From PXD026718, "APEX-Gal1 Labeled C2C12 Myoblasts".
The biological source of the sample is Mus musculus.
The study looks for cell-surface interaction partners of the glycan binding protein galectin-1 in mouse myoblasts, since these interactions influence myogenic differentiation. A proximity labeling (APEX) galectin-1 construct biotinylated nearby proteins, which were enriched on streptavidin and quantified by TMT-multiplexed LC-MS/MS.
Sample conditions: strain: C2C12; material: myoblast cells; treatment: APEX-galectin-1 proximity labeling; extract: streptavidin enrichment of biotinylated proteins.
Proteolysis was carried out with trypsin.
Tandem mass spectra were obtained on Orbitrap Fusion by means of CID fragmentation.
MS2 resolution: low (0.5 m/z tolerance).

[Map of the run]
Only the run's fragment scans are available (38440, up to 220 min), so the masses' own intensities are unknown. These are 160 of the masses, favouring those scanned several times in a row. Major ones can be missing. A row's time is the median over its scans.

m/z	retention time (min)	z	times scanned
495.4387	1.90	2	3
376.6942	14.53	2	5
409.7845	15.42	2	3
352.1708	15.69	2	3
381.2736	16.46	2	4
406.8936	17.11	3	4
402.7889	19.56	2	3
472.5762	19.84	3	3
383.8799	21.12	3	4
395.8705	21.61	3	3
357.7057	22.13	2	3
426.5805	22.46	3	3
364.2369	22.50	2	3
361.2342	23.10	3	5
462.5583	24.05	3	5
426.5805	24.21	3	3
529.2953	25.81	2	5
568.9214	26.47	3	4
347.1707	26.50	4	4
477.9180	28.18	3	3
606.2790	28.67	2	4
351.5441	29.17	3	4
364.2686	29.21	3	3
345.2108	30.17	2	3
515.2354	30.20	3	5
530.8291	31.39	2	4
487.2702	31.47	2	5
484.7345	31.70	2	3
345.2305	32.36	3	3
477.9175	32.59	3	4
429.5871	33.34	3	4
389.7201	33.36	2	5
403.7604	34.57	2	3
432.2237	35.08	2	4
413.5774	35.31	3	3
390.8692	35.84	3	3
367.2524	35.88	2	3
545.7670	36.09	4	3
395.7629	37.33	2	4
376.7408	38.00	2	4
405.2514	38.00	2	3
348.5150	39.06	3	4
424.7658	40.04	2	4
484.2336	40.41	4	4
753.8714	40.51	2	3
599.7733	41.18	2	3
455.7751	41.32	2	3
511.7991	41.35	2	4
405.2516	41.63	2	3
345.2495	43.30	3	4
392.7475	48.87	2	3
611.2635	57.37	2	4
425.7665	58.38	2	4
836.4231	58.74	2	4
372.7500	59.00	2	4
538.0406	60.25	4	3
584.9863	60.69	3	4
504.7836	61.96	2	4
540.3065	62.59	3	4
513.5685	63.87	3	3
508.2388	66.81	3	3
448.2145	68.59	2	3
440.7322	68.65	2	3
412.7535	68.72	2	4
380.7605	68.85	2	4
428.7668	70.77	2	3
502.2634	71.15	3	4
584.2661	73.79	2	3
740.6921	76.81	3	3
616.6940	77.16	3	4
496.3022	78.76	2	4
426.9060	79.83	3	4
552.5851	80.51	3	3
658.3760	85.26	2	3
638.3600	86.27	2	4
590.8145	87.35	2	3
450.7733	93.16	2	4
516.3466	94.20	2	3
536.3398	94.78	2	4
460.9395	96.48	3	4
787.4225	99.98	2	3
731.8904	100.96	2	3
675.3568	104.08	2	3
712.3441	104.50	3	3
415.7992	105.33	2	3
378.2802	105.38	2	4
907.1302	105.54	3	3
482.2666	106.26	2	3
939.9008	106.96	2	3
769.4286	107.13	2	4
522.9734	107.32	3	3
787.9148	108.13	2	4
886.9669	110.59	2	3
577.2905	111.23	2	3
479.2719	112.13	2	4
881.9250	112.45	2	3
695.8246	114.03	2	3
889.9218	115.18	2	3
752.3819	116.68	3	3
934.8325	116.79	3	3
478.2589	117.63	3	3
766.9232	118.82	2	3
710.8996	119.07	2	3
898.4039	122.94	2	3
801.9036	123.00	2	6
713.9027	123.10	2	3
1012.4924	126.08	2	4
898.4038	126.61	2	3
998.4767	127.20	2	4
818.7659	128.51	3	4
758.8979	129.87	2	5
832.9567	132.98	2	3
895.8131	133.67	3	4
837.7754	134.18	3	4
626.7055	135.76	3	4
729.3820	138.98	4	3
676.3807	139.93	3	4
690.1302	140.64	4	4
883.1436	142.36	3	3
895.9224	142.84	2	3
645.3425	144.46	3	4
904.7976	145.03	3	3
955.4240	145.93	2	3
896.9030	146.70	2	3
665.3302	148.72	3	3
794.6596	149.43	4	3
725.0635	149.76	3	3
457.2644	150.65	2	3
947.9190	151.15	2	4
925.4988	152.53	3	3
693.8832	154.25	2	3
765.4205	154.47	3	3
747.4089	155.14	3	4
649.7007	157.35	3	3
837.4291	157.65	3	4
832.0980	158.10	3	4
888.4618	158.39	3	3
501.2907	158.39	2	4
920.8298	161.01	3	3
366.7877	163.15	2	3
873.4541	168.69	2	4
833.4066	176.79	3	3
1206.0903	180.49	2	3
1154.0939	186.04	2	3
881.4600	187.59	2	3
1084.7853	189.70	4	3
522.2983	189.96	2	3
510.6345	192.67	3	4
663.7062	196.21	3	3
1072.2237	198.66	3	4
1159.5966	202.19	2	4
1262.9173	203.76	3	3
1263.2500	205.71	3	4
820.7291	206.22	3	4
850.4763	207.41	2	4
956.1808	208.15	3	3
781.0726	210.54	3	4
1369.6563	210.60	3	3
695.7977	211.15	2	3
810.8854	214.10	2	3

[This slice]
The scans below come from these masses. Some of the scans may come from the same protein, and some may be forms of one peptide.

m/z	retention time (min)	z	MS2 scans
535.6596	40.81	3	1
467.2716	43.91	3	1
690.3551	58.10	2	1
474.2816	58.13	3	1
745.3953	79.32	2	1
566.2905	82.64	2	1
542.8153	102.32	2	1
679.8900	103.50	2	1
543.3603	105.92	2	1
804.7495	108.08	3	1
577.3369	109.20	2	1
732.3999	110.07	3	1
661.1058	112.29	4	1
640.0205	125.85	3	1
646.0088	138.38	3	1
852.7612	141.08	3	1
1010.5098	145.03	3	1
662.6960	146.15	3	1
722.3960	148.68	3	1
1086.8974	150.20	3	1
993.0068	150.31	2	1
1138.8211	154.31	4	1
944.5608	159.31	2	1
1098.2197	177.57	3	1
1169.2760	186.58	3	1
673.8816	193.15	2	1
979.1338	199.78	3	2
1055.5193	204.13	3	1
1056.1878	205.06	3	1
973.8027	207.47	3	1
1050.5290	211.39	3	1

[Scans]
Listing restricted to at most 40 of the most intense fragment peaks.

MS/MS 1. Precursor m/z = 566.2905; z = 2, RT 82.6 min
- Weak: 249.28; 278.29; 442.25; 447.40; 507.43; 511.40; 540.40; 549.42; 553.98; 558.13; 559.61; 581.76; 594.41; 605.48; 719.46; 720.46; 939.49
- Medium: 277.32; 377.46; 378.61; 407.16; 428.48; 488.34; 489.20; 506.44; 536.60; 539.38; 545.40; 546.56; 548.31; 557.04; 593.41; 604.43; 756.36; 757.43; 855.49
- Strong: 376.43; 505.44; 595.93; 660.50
Annotation: a2 249.28; b2 277.32; y1 or b3 376.43; y5²⁺ 428.48; a4 511.40; y2 536.60; b4 539.38; b4+i 540.40; y3 593.41; y3+i 594.41; y4 or b6 756.36; y5 855.49
Hits:
1. FEVYGC[Carbamidomethyl]K[TMT6plex] [highly likely, 95%]
Protein: Neuropilin-1 (Nrp1, P97333)

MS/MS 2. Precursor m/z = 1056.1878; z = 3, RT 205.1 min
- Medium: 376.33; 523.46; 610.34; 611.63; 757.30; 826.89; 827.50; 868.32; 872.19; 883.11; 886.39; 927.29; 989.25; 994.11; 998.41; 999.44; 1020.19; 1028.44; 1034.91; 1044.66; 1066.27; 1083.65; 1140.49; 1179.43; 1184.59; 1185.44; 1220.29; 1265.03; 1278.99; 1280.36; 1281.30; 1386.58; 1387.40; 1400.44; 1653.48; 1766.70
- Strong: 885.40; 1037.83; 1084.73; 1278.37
Annotation: y1 376.33; y2 523.46; y3 610.34; y4 757.30; b13²⁺ 826.89; y5-NH3 868.32; y5 885.40; y5+i 886.39; b15²⁺ 927.29; y6 998.41; b8 1066.27; b18²⁺ 1140.49; b9 1179.43; y7 1184.59; y7+i 1185.44; b20²⁺ 1278.37; b10 1280.36
Hits:
1. [TMT6plex]-IDSDSDGFLTENELSQWIQM[Oxidation]SFK[TMT6plex] picked at isotope +2 [about even, 60%]
2. [TMT6plex]-IDSDSDGFLTEN[Deamidated]ELSQWIQM[Oxidation]SFK[TMT6plex] picked at isotope +1 [less likely, 15%]
3. [TMT6plex]-IDSDSDGFLTENELSQ[Deamidated]WIQM[Oxidation]SFK[TMT6plex] picked at isotope +1 [less likely, 5%]
Either deamidation, or the instrument picked a heavier isotope.
Protein: Reticulocalbin-2 (Rcn2, Q8BP92)

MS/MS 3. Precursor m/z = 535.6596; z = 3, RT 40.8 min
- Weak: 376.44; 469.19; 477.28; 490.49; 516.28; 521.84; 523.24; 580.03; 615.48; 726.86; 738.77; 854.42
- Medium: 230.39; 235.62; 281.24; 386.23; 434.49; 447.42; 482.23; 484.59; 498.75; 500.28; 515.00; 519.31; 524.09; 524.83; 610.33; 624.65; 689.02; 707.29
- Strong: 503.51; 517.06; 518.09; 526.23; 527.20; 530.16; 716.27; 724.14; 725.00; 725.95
Annotation: y1 376.44; b5²⁺ 434.49; y2 447.42; b6²⁺ 498.75; b7²⁺ 580.03; y3 610.33; b8²⁺ 615.48; y8²⁺ 725.00
Hits:
1. RK[TMT6plex]PQQQYAK[TMT6plex] [highly likely, 95%]
Protein: Thioredoxin-related transmembrane protein 1 (Tmx1, Q8VBT0)

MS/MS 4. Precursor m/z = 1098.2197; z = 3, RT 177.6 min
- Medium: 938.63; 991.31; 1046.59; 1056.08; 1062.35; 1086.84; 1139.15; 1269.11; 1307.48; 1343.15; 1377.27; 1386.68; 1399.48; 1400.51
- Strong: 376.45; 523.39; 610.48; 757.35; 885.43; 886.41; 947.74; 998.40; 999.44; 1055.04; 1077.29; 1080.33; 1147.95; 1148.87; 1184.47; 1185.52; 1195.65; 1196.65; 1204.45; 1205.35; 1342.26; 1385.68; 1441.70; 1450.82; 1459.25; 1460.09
Annotation: y1 376.45; y2 523.39; y3 610.48; y4 757.35; y5 885.43; y5+i 886.41; b15-H2O²⁺ 938.63; b15²⁺ 947.74; b16²⁺ 991.31; y6 998.40; b17²⁺ 1055.04; b18-H2O²⁺ 1139.15; b18²⁺ 1147.95; y7 1184.47; y7+i 1185.52; b19²⁺ 1204.45; b20²⁺ 1269.11; b10 1307.48; b21²⁺ 1342.26; b22²⁺ 1385.68; y9 1399.48; y9+i 1400.51; b23²⁺ 1459.25
Hits:
1. K[TMT6plex]IDSDSDGFLTENELSQWIQM[Oxidation]SFK[TMT6plex] [highly likely, 85%]
Protein: Reticulocalbin-2 (Rcn2, Q8BP92)

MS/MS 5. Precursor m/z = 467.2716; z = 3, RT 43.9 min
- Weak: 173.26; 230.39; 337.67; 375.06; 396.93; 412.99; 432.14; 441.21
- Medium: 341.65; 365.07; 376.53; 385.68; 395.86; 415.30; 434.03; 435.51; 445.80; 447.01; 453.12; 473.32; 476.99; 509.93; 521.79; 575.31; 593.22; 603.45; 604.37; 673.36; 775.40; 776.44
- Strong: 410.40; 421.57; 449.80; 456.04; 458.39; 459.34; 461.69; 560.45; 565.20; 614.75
Annotation: b2 173.26; y6²⁺ 453.12; precursor-H2O³⁺ 461.69; y7²⁺ 521.79; y8²⁺ 565.20; y9²⁺ 614.75
Hits:
1. TAVSHRPGAFK[TMT6plex] [almost certain, 98%]
Protein: Myeloid-derived growth factor (Mydgf, Q9CPT4)

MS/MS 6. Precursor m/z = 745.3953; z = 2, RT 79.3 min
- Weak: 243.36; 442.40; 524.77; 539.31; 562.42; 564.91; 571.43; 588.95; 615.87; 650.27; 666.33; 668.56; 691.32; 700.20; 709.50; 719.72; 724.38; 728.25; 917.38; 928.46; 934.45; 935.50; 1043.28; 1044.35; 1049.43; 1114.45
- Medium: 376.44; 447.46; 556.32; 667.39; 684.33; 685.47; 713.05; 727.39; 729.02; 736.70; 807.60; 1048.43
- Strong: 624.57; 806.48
Annotation: b2 243.36; y1 376.44; b4 442.40; y2 447.46; y7²⁺ 524.77; b5-NH3 539.31; b5 556.32; y3 562.42; y8²⁺ 588.95; y9²⁺ 624.57; b6-H2O 666.33; b6-NH3 667.39; b6-NH3+i 668.56; b6 684.33; b6+i 685.47; y4-H2O 691.32; y4 709.50; precursor-H2O²⁺ 736.70; y5 806.48; y5+i 807.60; y6-NH3 917.38; b8 928.46; y6 934.45; y6+i 935.50; y7 1048.43; y7+i 1049.43; b10 1114.45
Hits:
1. IEAQNQPFDAK[TMT6plex] [almost certain, 99%]
Protein: Myosin-3 (Myh3, P13541)

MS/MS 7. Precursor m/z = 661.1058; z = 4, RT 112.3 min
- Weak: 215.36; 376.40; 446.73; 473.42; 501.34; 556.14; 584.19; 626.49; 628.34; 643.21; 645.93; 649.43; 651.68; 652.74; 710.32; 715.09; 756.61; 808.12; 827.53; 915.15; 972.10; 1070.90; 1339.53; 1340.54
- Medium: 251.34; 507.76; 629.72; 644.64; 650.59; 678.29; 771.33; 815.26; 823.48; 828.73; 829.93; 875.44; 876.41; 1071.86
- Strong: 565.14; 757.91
Annotation: b2²⁺ 251.34; b2 501.34; b7²⁺ 507.76; b8²⁺ 565.14; y8²⁺ 644.64; b10²⁺ 678.29; y10²⁺ 757.91; b11²⁺ 771.33; y11²⁺ 815.26; b17³⁺ 823.48; b12²⁺ 827.53; y5 875.44; y14²⁺ 972.10
Hits:
1. [TMT6plex]-RDPTANEDPEWILVEK[TMT6plex]DR [almost certain, 99%]
Protein: Reticulocalbin-2 (Rcn2, Q8BP92)

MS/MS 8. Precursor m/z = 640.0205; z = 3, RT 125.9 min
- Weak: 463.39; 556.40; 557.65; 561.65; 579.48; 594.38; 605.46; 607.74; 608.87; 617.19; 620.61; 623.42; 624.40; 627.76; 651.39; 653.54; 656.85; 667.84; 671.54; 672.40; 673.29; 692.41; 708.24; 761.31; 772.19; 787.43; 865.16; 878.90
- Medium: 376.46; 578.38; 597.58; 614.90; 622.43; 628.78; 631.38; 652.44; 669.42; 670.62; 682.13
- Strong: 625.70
Annotation: y1 376.46; y2 463.39; b6 556.40; y3 578.38; y3+i 579.48; y9²⁺ 625.70; b7-NH3 652.44; b7-NH3+i 653.54; b7 669.42; y10²⁺ 682.13
Hits:
1. VLNASAIPEGQFIDSK[TMT6plex] [highly likely, 90%]
Protein: Myosin-3 (Myh3, P13541) (or a close relative)

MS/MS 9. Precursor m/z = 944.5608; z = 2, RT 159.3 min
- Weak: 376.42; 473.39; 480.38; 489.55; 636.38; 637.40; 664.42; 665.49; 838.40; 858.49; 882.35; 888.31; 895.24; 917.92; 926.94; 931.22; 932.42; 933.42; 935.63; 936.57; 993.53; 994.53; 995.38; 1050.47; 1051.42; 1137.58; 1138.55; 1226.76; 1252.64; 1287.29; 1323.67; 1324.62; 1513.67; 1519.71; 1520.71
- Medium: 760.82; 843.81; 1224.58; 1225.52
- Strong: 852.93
Annotation: y3 636.38; y3+i 637.40; b7 664.42; b7+i 665.49; y12²⁺ 760.82; b9 838.40; y14-H2O²⁺ or y14-NH3²⁺ 843.81; y14²⁺ 852.93; b10 895.24; precursor-H2O²⁺ 935.63; y6 993.53; y6+i 994.53; y7 1050.47; y8 1137.58; y9 1224.58; y9+i 1225.52; b13 1252.64; y10 1323.67; y10+i 1324.62; y12 1519.71
Hits:
1. IAPSPVVSSGPFLFIK[TMT6plex] [almost certain, 99%]
Protein: Neuropilin-1 (Nrp1, P97333)

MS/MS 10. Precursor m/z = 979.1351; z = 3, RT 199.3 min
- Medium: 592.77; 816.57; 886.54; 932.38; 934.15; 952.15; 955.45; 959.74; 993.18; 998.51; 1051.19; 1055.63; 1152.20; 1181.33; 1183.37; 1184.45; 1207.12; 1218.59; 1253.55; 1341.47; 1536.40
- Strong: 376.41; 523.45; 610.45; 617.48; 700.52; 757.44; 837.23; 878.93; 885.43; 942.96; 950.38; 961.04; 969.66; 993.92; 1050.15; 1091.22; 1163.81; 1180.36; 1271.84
Against scan 4, the neutral mass is about 357.25 Da lighter. Shared peaks include scan 4's y1, y2, y3, y4, y5 and y6. Moved by the same mass, divided by the ion's charge: scan 4's b10 to 950.38 (b9 here), b18²⁺ to 969.66 (b17²⁺ here), b21²⁺ to 1163.81 (b20²⁺ here), b22²⁺ to 1207.12 (b21²⁺ here).
Annotation: y1 376.41; y2 523.45; y7²⁺ 592.77; y3 610.45; y9²⁺ 700.52; y4 757.44; b8 837.23; y12²⁺ 878.93; y5 885.43; y5+i 886.54; b9-H2O 932.38; y13-H2O²⁺ 934.15; y13²⁺ 942.96; b9 950.38; b17²⁺ 969.66; y14²⁺ 993.92; y6 998.51; y15²⁺ 1050.15; y17²⁺ 1152.20; b20²⁺ 1163.81; b11 1180.36; b11+i 1181.33; b21²⁺ 1207.12; y19²⁺ 1253.55; b22-H2O²⁺ 1271.84; b14 1536.40
Hits:
1. IDSDSDGFLTENELSQWIQM[Oxidation]SFK[TMT6plex] [almost certain, 99%]
Protein: Reticulocalbin-2 (Rcn2, Q8BP92)

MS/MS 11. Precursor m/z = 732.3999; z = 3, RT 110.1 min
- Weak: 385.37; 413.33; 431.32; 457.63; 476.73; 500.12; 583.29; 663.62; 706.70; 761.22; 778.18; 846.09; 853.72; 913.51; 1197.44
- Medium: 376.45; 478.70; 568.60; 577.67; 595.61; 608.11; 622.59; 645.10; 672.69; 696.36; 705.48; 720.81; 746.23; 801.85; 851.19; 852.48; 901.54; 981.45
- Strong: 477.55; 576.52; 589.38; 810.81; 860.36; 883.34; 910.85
Annotation: y1 376.45; b4-H2O 413.33; b4 431.32; y2 477.55; y2+i 478.70; b7²⁺ 500.12; y3 576.52; y3+i 577.67; y11³⁺ 589.38; b9²⁺ 608.11; b10-H2O²⁺ 663.62; b10²⁺ 672.69; y4 705.48; b11²⁺ 746.23; y9²⁺ 778.18; b12-H2O²⁺ or b12-NH3²⁺ 801.85; b12²⁺ 810.81; b13-H2O²⁺ 851.19; y5 852.48; b13²⁺ 860.36; y11²⁺ 883.34; b14-H2O²⁺ 901.54; b14²⁺ 910.85; y6 or y13-H2O²⁺ 981.45
Hits:
1. ESDVPLK[TMT6plex]SEEFEVTK[TMT6plex] [almost certain, 99%]
Protein: Myeloid-derived growth factor (Mydgf, Q9CPT4)

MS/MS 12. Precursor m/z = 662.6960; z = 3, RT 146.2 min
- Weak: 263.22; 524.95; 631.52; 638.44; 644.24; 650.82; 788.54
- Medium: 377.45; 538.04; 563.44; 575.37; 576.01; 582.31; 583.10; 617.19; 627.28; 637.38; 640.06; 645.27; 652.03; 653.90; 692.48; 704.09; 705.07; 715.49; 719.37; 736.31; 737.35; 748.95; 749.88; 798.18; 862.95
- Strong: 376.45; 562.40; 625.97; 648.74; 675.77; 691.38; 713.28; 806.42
Annotation: b2 263.22; y1 376.45; y1+i 377.45; y4²⁺ 524.95; y2 562.40; y2+i 563.44; y6²⁺ 625.97; b5 637.38; b5+i 638.44; b9²⁺ 648.74; y7²⁺ 675.77; y3 691.38; y3+i 692.48; b10-H2O²⁺ 704.09; b10²⁺ 713.28; b6 736.31; b6+i 737.35; y8²⁺ 748.95; y10²⁺ 862.95
Hits:
1. DFINFVSDK[TMT6plex]EWK[TMT6plex] [almost certain, 99%]
Protein: Thioredoxin-related transmembrane protein 1 (Tmx1, Q8VBT0)

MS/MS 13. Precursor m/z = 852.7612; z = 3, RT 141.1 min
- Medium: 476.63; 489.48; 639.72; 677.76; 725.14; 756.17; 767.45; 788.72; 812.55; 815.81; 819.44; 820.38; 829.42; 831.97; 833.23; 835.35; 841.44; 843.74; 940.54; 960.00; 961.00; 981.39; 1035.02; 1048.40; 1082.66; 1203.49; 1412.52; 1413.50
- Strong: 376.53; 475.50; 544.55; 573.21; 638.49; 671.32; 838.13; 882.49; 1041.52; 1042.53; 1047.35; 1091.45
Annotation: y1 376.53; y2 475.50; y2+i 476.63; y3 638.49; y9²⁺ 677.76; y4 767.45; b14²⁺ 788.72; b15²⁺ 838.13; y5 882.49; b17²⁺ 960.00; y6 981.39; b18²⁺ 1041.52; b19²⁺ 1091.45; b11 1203.49
Hits:
1. ADYDREALLGVQEDVDEYVK[TMT6plex] [highly likely, 90%]
Protein: Reticulocalbin-2 (Rcn2, Q8BP92)

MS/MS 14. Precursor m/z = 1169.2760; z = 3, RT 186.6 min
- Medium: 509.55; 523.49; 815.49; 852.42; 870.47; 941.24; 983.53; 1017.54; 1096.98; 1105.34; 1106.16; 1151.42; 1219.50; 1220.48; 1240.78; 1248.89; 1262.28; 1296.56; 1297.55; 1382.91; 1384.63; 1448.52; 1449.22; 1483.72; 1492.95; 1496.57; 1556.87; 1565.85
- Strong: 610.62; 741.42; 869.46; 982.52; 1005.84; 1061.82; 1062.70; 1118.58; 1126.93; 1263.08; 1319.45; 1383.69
Against scan 4, this peptide measures about 213.17 Da heavier. Shared peaks include that scan's y2. Moved by the same mass, divided by the ion's charge: that scan's b21²⁺ to 1449.22, b23²⁺ to 1565.85.
Annotation: b5²⁺ 509.55; y2 523.49; b7²⁺ 610.62; y4 741.42; b3 815.49; y5-NH3 852.42; y5 869.46; b13²⁺ 941.24; y6 982.52; y6+i 983.53; b14²⁺ 1005.84; b5 1017.54; b15²⁺ 1061.82; b16-NH3²⁺ or b16-H2O²⁺ 1096.98; b16²⁺ 1105.34; b7 1219.50; b7+i 1220.48; b18²⁺ 1263.08; y8 1296.56; y8+i 1297.55; b19²⁺ 1319.45; y9 1383.69; y9+i 1384.63; b21²⁺ 1449.22; b22-NH3²⁺ or b22-H2O²⁺ 1483.72; b23-H2O²⁺ 1556.87; b23²⁺ 1565.85
Hits:
1. [TMT6plex]-K[TMT6plex]IDSDSDGFLTENELSQWIQMSFK[TMT6plex] [almost certain, 99%]
Protein: Reticulocalbin-2 (Rcn2, Q8BP92)

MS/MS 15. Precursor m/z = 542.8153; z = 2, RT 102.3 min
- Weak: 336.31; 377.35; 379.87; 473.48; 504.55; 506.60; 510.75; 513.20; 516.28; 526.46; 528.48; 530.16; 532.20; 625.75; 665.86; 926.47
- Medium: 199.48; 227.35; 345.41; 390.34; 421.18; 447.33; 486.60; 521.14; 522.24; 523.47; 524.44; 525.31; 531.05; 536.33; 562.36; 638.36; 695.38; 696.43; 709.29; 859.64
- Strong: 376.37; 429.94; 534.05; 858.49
Annotation: b2 227.35; y1 376.37; y1+i 377.35; b3 390.34; y5²⁺ 429.94; b4 447.33; y6²⁺ 486.60; y2 523.47; precursor-H2O²⁺ 534.05; b5 562.36; y3 638.36; y4 695.38; y4+i 696.43; b6 709.29; y5 858.49; y5+i 859.64
Hits:
1. ILYGDFK[TMT6plex] [almost certain, 99%]
Protein: Myosin-3 (Myh3, P13541) (or a close relative)

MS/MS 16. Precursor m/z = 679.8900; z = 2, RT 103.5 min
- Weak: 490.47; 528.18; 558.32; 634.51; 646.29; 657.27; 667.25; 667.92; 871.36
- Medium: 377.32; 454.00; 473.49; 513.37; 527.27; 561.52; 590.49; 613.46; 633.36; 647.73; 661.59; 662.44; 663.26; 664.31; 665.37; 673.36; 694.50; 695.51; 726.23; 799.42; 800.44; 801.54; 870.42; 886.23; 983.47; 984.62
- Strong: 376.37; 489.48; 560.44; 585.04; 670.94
Annotation: y1 376.37; y1+i 377.32; y2 489.48; y2+i 490.47; b5 558.32; y3 560.44; y3+i 561.52; precursor-H2O²⁺ 670.94; y4 673.36; b7 799.42; b7+i 800.44; y5 801.54; b8 870.42; b8+i 871.36; b9 983.47
Hits:
1. LDEAEQLALK[TMT6plex] [highly likely, 85%]
2. LDEAEQIALK[TMT6plex] [less likely, 10%]
The sequence fits with Ile and with Leu.
Protein: Myosin-3 (Myh3, P13541) (or a close relative)

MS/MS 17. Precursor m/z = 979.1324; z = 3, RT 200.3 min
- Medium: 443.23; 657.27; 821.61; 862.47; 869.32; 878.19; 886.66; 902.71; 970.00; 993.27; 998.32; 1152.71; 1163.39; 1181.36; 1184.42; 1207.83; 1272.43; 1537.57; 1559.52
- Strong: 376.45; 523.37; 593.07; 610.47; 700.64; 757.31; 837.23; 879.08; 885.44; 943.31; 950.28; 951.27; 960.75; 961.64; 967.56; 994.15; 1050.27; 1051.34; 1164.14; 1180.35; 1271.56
Same precursor as scan 10. Shared peaks include scan 10's y1, y2, y3, y4, y5, y6, y13²⁺ and y15²⁺.
Annotation: y1 376.45; y5²⁺ 443.23; y2 523.37; y3 610.47; y8²⁺ 657.27; y4 757.31; y11²⁺ 821.61; b8 837.23; y12-H2O²⁺ 869.32; y12²⁺ 878.19; y5 885.44; y13²⁺ 943.31; b9 950.28; y14²⁺ 993.27; y6 998.32; y15²⁺ 1050.27; b20²⁺ 1163.39; b11 1180.35; b11+i 1181.36; y7 1184.42; b22-H2O²⁺ 1271.56
Hits:
1. IDSDSDGFLTENELSQWIQM[Oxidation]SFK[TMT6plex] [almost certain, 99%]
Protein: Reticulocalbin-2 (Rcn2, Q8BP92)

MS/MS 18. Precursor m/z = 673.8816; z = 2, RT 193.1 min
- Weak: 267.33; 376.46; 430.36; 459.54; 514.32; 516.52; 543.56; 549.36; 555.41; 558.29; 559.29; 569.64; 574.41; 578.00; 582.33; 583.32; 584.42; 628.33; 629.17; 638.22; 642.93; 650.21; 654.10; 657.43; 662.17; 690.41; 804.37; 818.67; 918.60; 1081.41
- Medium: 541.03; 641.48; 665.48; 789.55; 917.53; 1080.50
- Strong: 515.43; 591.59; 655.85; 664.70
Annotation: y2 267.33; y3 430.36; a3 515.43; b3 543.56; y5 558.29; y5+i 559.29; y6 657.43; precursor-H2O²⁺ 664.70; b4 690.41; b5 789.55; y7 804.37; a6 818.67; b7 917.53; b7+i 918.60; b8 1080.50; b8+i 1081.41
Hits:
1. [TMT6plex]-LTVFVGAYTF [almost certain, 98%]
Protein: EGF-containing fibulin-like extracellular matrix protein 2 (Efemp2, Q9WVJ9)

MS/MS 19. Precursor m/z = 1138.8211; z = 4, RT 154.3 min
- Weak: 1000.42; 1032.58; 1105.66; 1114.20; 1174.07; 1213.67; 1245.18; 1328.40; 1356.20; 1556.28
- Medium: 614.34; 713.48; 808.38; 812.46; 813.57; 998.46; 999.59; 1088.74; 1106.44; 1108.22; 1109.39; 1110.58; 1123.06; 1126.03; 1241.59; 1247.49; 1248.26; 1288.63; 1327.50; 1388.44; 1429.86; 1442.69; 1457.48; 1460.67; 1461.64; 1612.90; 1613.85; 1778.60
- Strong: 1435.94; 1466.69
Annotation: -
Hits: unknown

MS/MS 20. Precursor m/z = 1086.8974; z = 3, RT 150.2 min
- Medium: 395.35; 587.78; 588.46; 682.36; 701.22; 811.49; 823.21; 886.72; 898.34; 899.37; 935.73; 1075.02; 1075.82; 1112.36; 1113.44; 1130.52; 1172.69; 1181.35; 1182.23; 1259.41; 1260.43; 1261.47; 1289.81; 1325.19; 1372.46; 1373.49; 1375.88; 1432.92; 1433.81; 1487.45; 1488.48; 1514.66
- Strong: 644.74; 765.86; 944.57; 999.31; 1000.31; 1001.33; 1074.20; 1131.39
Annotation: y3 395.35; b6²⁺ 587.78; b7²⁺ 644.74; y6 or b2-H2O 682.36; b8²⁺ 701.22; b9²⁺ 765.86; y7 811.49; b11²⁺ 886.72; y8 898.34; y8+i 899.37; y9 999.31; b13²⁺ 1000.31; b14²⁺ 1074.20; y10 1112.36; y10+i 1113.44; b15²⁺ 1130.52; b16²⁺ 1181.35; y11 1259.41; y11+i 1260.43; b19²⁺ 1325.19; y12 1372.46; y12+i 1373.49; b21²⁺ 1432.92; y13 1487.45; y13+i 1488.48; b22²⁺ 1514.66
Hits:
1. [TMT6plex]-K[TMT6plex]LSEEEILENQDLFLTSEATDYGR [almost certain, 99%]
Protein: Reticulocalbin-2 (Rcn2, Q8BP92)

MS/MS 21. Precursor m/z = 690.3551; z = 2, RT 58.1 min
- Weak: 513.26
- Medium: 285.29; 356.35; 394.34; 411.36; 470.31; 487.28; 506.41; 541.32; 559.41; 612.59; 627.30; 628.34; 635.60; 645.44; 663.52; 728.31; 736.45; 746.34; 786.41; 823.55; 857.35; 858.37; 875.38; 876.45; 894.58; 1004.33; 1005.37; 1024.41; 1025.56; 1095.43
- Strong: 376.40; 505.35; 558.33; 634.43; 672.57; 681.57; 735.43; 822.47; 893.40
Annotation: b3 285.29; b4 356.35; y1 376.40; b5-NH3 470.31; b5 487.28; y2 505.35; y2+i 506.41; y7²⁺ 513.26; b6-NH3 541.32; b6 558.33; b6+i 559.41; y9²⁺ 612.59; b7-H2O 627.30; y3 634.43; y3+i 635.60; b7 645.44; precursor-H2O²⁺ 681.57; b8-H2O 728.31; y4 735.43; y4+i 736.45; b8 746.34; y5 822.47; y5+i 823.55; b9-H2O 857.35; b9 875.38; y6 893.40; y6+i 894.58; b10 1004.33; b10+i 1005.37; y7 1024.41; y7+i 1025.56
Hits:
1. VGQAMASTEEK[TMT6plex] [almost certain, 99%]
Protein: Dolichyl-diphosphooligosaccharide--protein glycosyltransferase subunit STT3A (Stt3a, P46978)

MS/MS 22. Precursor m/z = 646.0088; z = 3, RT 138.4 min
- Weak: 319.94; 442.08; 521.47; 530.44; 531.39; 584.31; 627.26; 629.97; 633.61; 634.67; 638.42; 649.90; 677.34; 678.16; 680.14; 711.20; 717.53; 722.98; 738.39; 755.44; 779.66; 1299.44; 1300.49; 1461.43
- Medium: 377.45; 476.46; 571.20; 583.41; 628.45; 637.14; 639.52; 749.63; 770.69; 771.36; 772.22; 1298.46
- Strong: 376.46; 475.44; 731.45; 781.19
Relative to scan 13, this peptide measures about 620.26 Da lighter. The peaks in common include that scan's y1, y2, y3 and y9²⁺. Moved by the same mass, divided by the ion's charge: that scan's b11 to 583.41 (b6 here), b17²⁺ to 649.90 (b12²⁺ here), b18²⁺ to 731.45 (b13²⁺ here), b19²⁺ to 781.19 (b14²⁺ here).
Annotation: y3²⁺ 319.94; y1 376.46; y1+i 377.45; y2 475.44; y2+i 476.46; b6 583.41; b6+i 584.31; y3 638.42; b12²⁺ 649.90; y9²⁺ 677.34; b13²⁺ 731.45; y4-H2O 749.63; y11²⁺ 755.44; b14²⁺ 781.19
Hits:
1. EALLGVQEDVDEYVK[TMT6plex] [almost certain, 99%]
Protein: Reticulocalbin-2 (Rcn2, Q8BP92)

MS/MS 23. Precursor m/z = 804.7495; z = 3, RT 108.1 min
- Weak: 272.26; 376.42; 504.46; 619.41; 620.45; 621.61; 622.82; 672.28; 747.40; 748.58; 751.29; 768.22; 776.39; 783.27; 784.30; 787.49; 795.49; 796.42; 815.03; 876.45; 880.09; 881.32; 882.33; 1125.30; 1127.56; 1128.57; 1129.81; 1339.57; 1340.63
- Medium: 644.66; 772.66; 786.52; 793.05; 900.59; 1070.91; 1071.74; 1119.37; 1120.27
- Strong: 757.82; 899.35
Against scan 7, this peptide measures about 229.17 Da lighter. Recurring here: that scan's y8²⁺, y10²⁺ and y11²⁺.
Annotation: y8²⁺ 644.66; y10²⁺ 757.82; y4 776.39; b7 784.30; y11²⁺ 815.03; b8-NH3 882.33; b8 899.35; y16²⁺ 1070.91; b17²⁺ or y17-H2O²⁺ 1119.37; b10 1125.30; y17²⁺ 1128.57
Hits:
1. RDPTANEDPEWILVEK[TMT6plex]DR [highly likely, 90%]
Protein: Reticulocalbin-2 (Rcn2, Q8BP92)

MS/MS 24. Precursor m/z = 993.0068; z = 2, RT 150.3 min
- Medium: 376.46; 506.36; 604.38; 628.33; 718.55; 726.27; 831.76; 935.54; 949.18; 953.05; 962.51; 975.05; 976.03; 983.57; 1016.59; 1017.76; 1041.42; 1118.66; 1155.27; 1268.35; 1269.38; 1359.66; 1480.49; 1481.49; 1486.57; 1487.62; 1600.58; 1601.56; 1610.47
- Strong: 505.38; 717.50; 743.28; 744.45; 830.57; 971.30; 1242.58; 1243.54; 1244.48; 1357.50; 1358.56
Annotation: y1 376.46; y2 505.38; y2+i 506.36; y3 604.38; b6 628.33; y4 717.50; y4+i 718.55; b7-NH3 726.27; b7 743.28; b7+i 744.45; y5 830.57; y5+i 831.76; y14²⁺ 935.54; y6 1016.59; y6+i 1017.76; b10 1155.27; y8 1242.58; y8+i 1243.54; b11 1268.35; b11+i 1269.38; y9 1357.50; y9+i 1358.56; b13 1480.49; b13+i 1481.49; y10 1486.57; y10+i 1487.62; y11 1600.58; y11+i 1601.56
Hits:
1. DPTANEDPEWILVEK[TMT6plex] [almost certain, 99%]
Protein: Reticulocalbin-2 (Rcn2, Q8BP92)

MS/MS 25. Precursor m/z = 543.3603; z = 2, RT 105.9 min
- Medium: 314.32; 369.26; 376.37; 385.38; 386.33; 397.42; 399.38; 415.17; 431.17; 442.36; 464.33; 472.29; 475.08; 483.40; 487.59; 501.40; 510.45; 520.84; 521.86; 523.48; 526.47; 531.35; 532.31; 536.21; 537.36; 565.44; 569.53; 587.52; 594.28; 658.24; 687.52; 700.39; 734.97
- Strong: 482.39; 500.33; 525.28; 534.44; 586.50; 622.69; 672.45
Annotation: y1 376.37; b4 399.38; b5-H2O 482.39; b5-H2O+i 483.40; b5 500.33; b5+i 501.40; precursor-H2O²⁺ 534.44; y3 586.50; y3+i 587.52; y4 687.52
Hits:
1. VSVLTPLK[TMT6plex] [about even, 40%]
Protein: Transmembrane protein 47 (Tmem47, Q9JJG6), if the peptide is right

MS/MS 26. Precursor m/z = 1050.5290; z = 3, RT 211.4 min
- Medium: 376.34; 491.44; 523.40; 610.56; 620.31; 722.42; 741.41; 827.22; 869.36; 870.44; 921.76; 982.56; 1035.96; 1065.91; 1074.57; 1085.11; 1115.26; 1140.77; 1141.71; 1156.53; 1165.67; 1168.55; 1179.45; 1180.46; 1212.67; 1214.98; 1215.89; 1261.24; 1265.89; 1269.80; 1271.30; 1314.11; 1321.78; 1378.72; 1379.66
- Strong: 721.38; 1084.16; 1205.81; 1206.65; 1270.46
Annotation: y1 376.34; y2 523.40; y4 741.41; b13²⁺ 827.22; y5 869.36; y6 982.56; b17²⁺ 1084.16; b18²⁺ 1140.77; y7 1168.55; b20-H2O²⁺ 1261.24; b20²⁺ 1270.46; b21²⁺ 1314.11
Hits:
1. [TMT6plex]-IDSDSDGFLTENELSQWIQMSFK[TMT6plex] picked at isotope +1 [highly likely, 85%]
Protein: Reticulocalbin-2 (Rcn2, Q8BP92)

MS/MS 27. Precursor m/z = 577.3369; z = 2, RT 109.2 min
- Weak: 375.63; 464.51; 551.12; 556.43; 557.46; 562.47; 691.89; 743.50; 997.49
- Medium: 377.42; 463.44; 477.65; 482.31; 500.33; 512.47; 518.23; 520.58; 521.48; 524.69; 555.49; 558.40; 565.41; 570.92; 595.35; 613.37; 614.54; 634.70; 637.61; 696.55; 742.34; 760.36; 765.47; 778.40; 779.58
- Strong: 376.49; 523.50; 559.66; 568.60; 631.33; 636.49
Annotation: y6²⁺ 477.65; b5-H2O 500.33; b5 518.23; y2 523.50; y2+i 524.69; precursor-H2O²⁺ 568.60; b6-H2O 613.37; b6-H2O+i 614.54; b6 631.33; y3 636.49; y3+i 637.61; b7-H2O 760.36; y4 765.47; b7 778.40; b7+i 779.58
Hits:
1. SLSTELFK[TMT6plex] [more likely than not, 70%]
2. SLSTEIFK[TMT6plex] [less likely, 30%]
The sequence fits with Ile and with Leu.
Protein: Myosin-3 (Myh3, P13541) (or a close relative)

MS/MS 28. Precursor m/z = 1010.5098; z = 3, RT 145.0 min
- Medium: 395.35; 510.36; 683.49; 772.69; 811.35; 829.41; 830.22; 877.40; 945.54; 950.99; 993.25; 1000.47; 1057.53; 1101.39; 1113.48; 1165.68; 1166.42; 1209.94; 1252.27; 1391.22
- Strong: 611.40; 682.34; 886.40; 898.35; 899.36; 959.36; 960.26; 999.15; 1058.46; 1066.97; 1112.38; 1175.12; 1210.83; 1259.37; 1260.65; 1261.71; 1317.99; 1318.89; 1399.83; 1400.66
Compared with scan 20, this peptide measures about 229.16 Da lighter. Recurring here: that scan's y3, y7, y8, y9, y10 and y11. Moved by the same mass, divided by the ion's charge: that scan's b14²⁺ to 959.36, b16²⁺ to 1066.97, b21²⁺ to 1317.99, b22²⁺ to 1399.83.
Annotation: y3 395.35; y4 510.36; y5 611.40; y6 682.34; y6+i 683.49; y7 811.35; b12²⁺ 829.41; b13-NH3²⁺ or b13-H2O²⁺ 877.40; b13²⁺ 886.40; y8 898.35; y8+i 899.36; b6 945.54; b14²⁺ 959.36; y9 999.15; b16-H2O²⁺ 1057.53; b7 1058.46; b16²⁺ 1066.97; b17-H2O²⁺ or b17-NH3²⁺ 1101.39; y10 1112.38; y10+i 1113.48; b18-H2O²⁺ 1165.68; b19²⁺ 1209.94; y11 1259.37; b20²⁺ 1260.65; b21²⁺ 1317.99; b22²⁺ 1399.83
Hits:
1. K[TMT6plex]LSEEEILENQDLFLTSEATDYGR [highly likely, 95%]
Protein: Reticulocalbin-2 (Rcn2, Q8BP92)

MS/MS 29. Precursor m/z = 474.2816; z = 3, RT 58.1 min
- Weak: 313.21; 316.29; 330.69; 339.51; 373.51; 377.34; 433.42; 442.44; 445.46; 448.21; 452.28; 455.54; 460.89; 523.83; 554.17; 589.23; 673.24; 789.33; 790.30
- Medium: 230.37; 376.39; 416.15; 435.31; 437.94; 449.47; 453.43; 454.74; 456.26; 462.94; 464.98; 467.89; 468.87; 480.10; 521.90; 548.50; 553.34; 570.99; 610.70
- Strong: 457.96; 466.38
Annotation: b3 316.29; y1 376.39; y1+i 377.34; y2-NH3 456.26; y4²⁺ 480.10; y5²⁺ 553.34; y6²⁺ 610.70
Hits:
1. SNNFQK[TMT6plex]PK[TMT6plex] [highly likely, 95%]
Protein: Myosin-3 (Myh3, P13541) (or a close relative)

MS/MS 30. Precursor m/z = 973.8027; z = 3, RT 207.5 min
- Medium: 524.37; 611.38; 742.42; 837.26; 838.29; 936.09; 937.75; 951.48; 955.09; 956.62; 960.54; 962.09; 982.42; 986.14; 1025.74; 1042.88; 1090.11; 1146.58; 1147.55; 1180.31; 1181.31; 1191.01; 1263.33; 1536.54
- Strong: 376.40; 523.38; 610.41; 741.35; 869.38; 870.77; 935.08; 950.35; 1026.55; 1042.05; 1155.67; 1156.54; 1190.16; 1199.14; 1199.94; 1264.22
Against scan 17, this peptide measures about 15.99 Da lighter. Shared peaks include scan 17's b8, b9, b11, y1, y2 and y3. Shifted by that mass, divided by the ion's charge: scan 17's b20²⁺ to 1155.67, y4 to 741.35, y5 to 869.38, y6 to 982.42, y13²⁺ to 935.08.
Annotation: y1 376.40; y2 523.38; y2+i 524.37; y3 610.41; y3+i 611.38; y4 741.35; y4+i 742.42; b8 837.26; b8+i 838.29; y5 869.38; y12²⁺ 870.77; y13²⁺ 935.08; b9 950.35; b9+i 951.48; b17-H2O²⁺ 960.54; y6 982.42; b18²⁺ 1025.74; y15²⁺ 1042.05; b19²⁺ 1090.11; b20-H2O²⁺ 1146.58; b20²⁺ 1155.67; b11 1180.31; b11+i 1181.31; b21-H2O²⁺ 1190.16; b21²⁺ 1199.14; b14 1536.54
Hits:
1. IDSDSDGFLTENELSQWIQMSFK[TMT6plex] [almost certain, 99%]
Protein: Reticulocalbin-2 (Rcn2, Q8BP92)

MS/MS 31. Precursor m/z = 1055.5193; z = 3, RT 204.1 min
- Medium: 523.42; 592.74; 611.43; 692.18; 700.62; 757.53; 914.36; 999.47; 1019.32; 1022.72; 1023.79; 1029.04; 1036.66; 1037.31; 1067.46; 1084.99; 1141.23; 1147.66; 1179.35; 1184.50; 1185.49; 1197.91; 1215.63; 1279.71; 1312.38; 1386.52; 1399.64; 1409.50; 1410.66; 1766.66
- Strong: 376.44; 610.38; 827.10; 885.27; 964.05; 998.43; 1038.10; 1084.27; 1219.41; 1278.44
Against scan 10, the neutral mass is about 229.15 Da heavier. Shared peaks include that scan's y1, y2, y3, y5, y6, y7²⁺ and y9²⁺. Shifted by that mass, divided by the ion's charge: scan 10's b9 to 1179.35, b11 to 1409.50, b17²⁺ to 1084.27, b20²⁺ to 1278.44.
Annotation: y1 376.44; y2 523.42; y7²⁺ 592.74; y3 610.38; y3+i 611.43; y9²⁺ 700.62; b13²⁺ 827.10; y5 885.27; y6 998.43; y6+i 999.47; b17²⁺ 1084.27; b9 1179.35; y7 1184.50; y7+i 1185.49; b20²⁺ 1278.44; y8 or b21-H2O²⁺ 1312.38; b22-H2O²⁺ or b22-NH3²⁺ 1386.52; y9 1399.64; b11 1409.50; b11+i 1410.66
Hits:
1. [TMT6plex]-IDSDSDGFLTENELSQWIQM[Oxidation]SFK[TMT6plex] [almost certain, 99%]
Protein: Reticulocalbin-2 (Rcn2, Q8BP92)

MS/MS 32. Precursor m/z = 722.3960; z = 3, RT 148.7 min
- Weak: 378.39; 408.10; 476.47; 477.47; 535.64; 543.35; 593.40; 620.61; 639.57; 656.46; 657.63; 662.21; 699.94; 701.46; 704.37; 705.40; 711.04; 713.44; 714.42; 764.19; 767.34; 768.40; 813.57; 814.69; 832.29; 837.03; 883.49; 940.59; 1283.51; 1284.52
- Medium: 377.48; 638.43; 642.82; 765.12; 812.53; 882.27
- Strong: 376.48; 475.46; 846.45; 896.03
Relative to scan 22, this peptide measures about 229.16 Da heavier. Shared peaks include scan 22's y1, y2 and y3. Shifted by that mass: that scan's b6 to 812.53.
Annotation: y1 376.48; y1+i 377.48; y2 475.46; y2+i 476.47; b3 543.35; y3 638.43; y3+i 639.57; b10²⁺ 642.82; b4 656.46; b4+i 657.63; b11²⁺ 699.94; b5 713.44; b5+i 714.42; y4 767.34; y4+i 768.40; b6 812.53; b6+i 813.57; y5 882.27; b7 940.59
Hits:
1. [TMT6plex]-EALLGVQEDVDEYVK[TMT6plex] [almost certain, 99%]
Protein: Reticulocalbin-2 (Rcn2, Q8BP92)

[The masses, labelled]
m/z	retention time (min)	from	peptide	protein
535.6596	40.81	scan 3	RK[TMT6plex]PQQQYAK[TMT6plex]	Tmx1
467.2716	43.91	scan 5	TAVSHRPGAFK[TMT6plex]	Mydgf
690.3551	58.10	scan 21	VGQAMASTEEK[TMT6plex]	Stt3a
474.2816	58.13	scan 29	SNNFQK[TMT6plex]PK[TMT6plex]	Myh3 (or a close relative)
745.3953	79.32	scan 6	IEAQNQPFDAK[TMT6plex]	Myh3
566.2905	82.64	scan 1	FEVYGC[Carbamidomethyl]K[TMT6plex]	Nrp1
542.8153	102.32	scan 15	ILYGDFK[TMT6plex]	Myh3 (or a close relative)
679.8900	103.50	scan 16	LDEAEQLALK[TMT6plex]	Myh3 (or a close relative)
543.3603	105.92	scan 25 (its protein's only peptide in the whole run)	VSVLTPLK[TMT6plex] (only a guess)	Tmem47, if the peptide is right (rests on one peptide)
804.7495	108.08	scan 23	RDPTANEDPEWILVEK[TMT6plex]DR	Rcn2
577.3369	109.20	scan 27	SLSTELFK[TMT6plex] (I or L uncertain)	Myh3 (or a close relative)
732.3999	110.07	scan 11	ESDVPLK[TMT6plex]SEEFEVTK[TMT6plex]	Mydgf
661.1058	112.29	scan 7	[TMT6plex]-RDPTANEDPEWILVEK[TMT6plex]DR	Rcn2
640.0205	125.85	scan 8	VLNASAIPEGQFIDSK[TMT6plex]	Myh3 (or a close relative)
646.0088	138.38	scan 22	EALLGVQEDVDEYVK[TMT6plex]	Rcn2
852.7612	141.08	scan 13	ADYDREALLGVQEDVDEYVK[TMT6plex]	Rcn2
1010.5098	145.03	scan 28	K[TMT6plex]LSEEEILENQDLFLTSEATDYGR	Rcn2
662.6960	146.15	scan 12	DFINFVSDK[TMT6plex]EWK[TMT6plex]	Tmx1
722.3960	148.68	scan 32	[TMT6plex]-EALLGVQEDVDEYVK[TMT6plex]	Rcn2
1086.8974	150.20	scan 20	[TMT6plex]-K[TMT6plex]LSEEEILENQDLFLTSEATDYGR	Rcn2
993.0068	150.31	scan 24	DPTANEDPEWILVEK[TMT6plex]	Rcn2
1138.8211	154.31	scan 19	unlabelled	-
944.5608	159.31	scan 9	IAPSPVVSSGPFLFIK[TMT6plex]	Nrp1
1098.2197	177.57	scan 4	K[TMT6plex]IDSDSDGFLTENELSQWIQM[Oxidation]SFK[TMT6plex]	Rcn2
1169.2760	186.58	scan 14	[TMT6plex]-K[TMT6plex]IDSDSDGFLTENELSQWIQMSFK[TMT6plex]	Rcn2
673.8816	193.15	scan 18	[TMT6plex]-LTVFVGAYTF	Efemp2
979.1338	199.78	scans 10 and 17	IDSDSDGFLTENELSQWIQM[Oxidation]SFK[TMT6plex]	Rcn2
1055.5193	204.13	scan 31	[TMT6plex]-IDSDSDGFLTENELSQWIQM[Oxidation]SFK[TMT6plex]	Rcn2
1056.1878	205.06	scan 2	[TMT6plex]-IDSDSDGFLTENELSQWIQM[Oxidation]SFK[TMT6plex] picked at isotope +2 (uncertain)	Rcn2
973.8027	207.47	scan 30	IDSDSDGFLTENELSQWIQMSFK[TMT6plex]	Rcn2
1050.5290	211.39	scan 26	[TMT6plex]-IDSDSDGFLTENELSQWIQMSFK[TMT6plex] picked at isotope +1	Rcn2

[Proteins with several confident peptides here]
- Scans 1 and 9: 2 peptides of Neuropilin-1 (Nrp1, P97333). These scans cover residues 107-122 and 419-425 of its 923 residues.
- Scans 2, 4, 7, 10, 13, 14, 17, 20, 22, 23, 24, 26, 28, 30, 31 and 32: 7 peptides of Reticulocalbin-2 (Rcn2, Q8BP92). These scans cover residues 40-59, 75-98, 220-237 and 285-308 of its 320 residues.
- Scans 3 and 12: 2 peptides of Thioredoxin-related transmembrane protein 1 (Tmx1, Q8VBT0). These scans cover residues 122-133 and 212-220 of its 278 residues.
- Scans 5 and 11: 2 peptides of Myeloid-derived growth factor (Mydgf, Q9CPT4). These scans cover residues 124-149 of its 166 residues.
- Scans 6, 8, 15, 16, 27 and 29: 6 peptides of Myosin-3 (Myh3, P13541). These scans cover residues 25-35, 561-568, 714-720, 725-740, 1477-1484 and 1798-1807 of its 1940 residues. 5 of the peptides could also come from a close relative.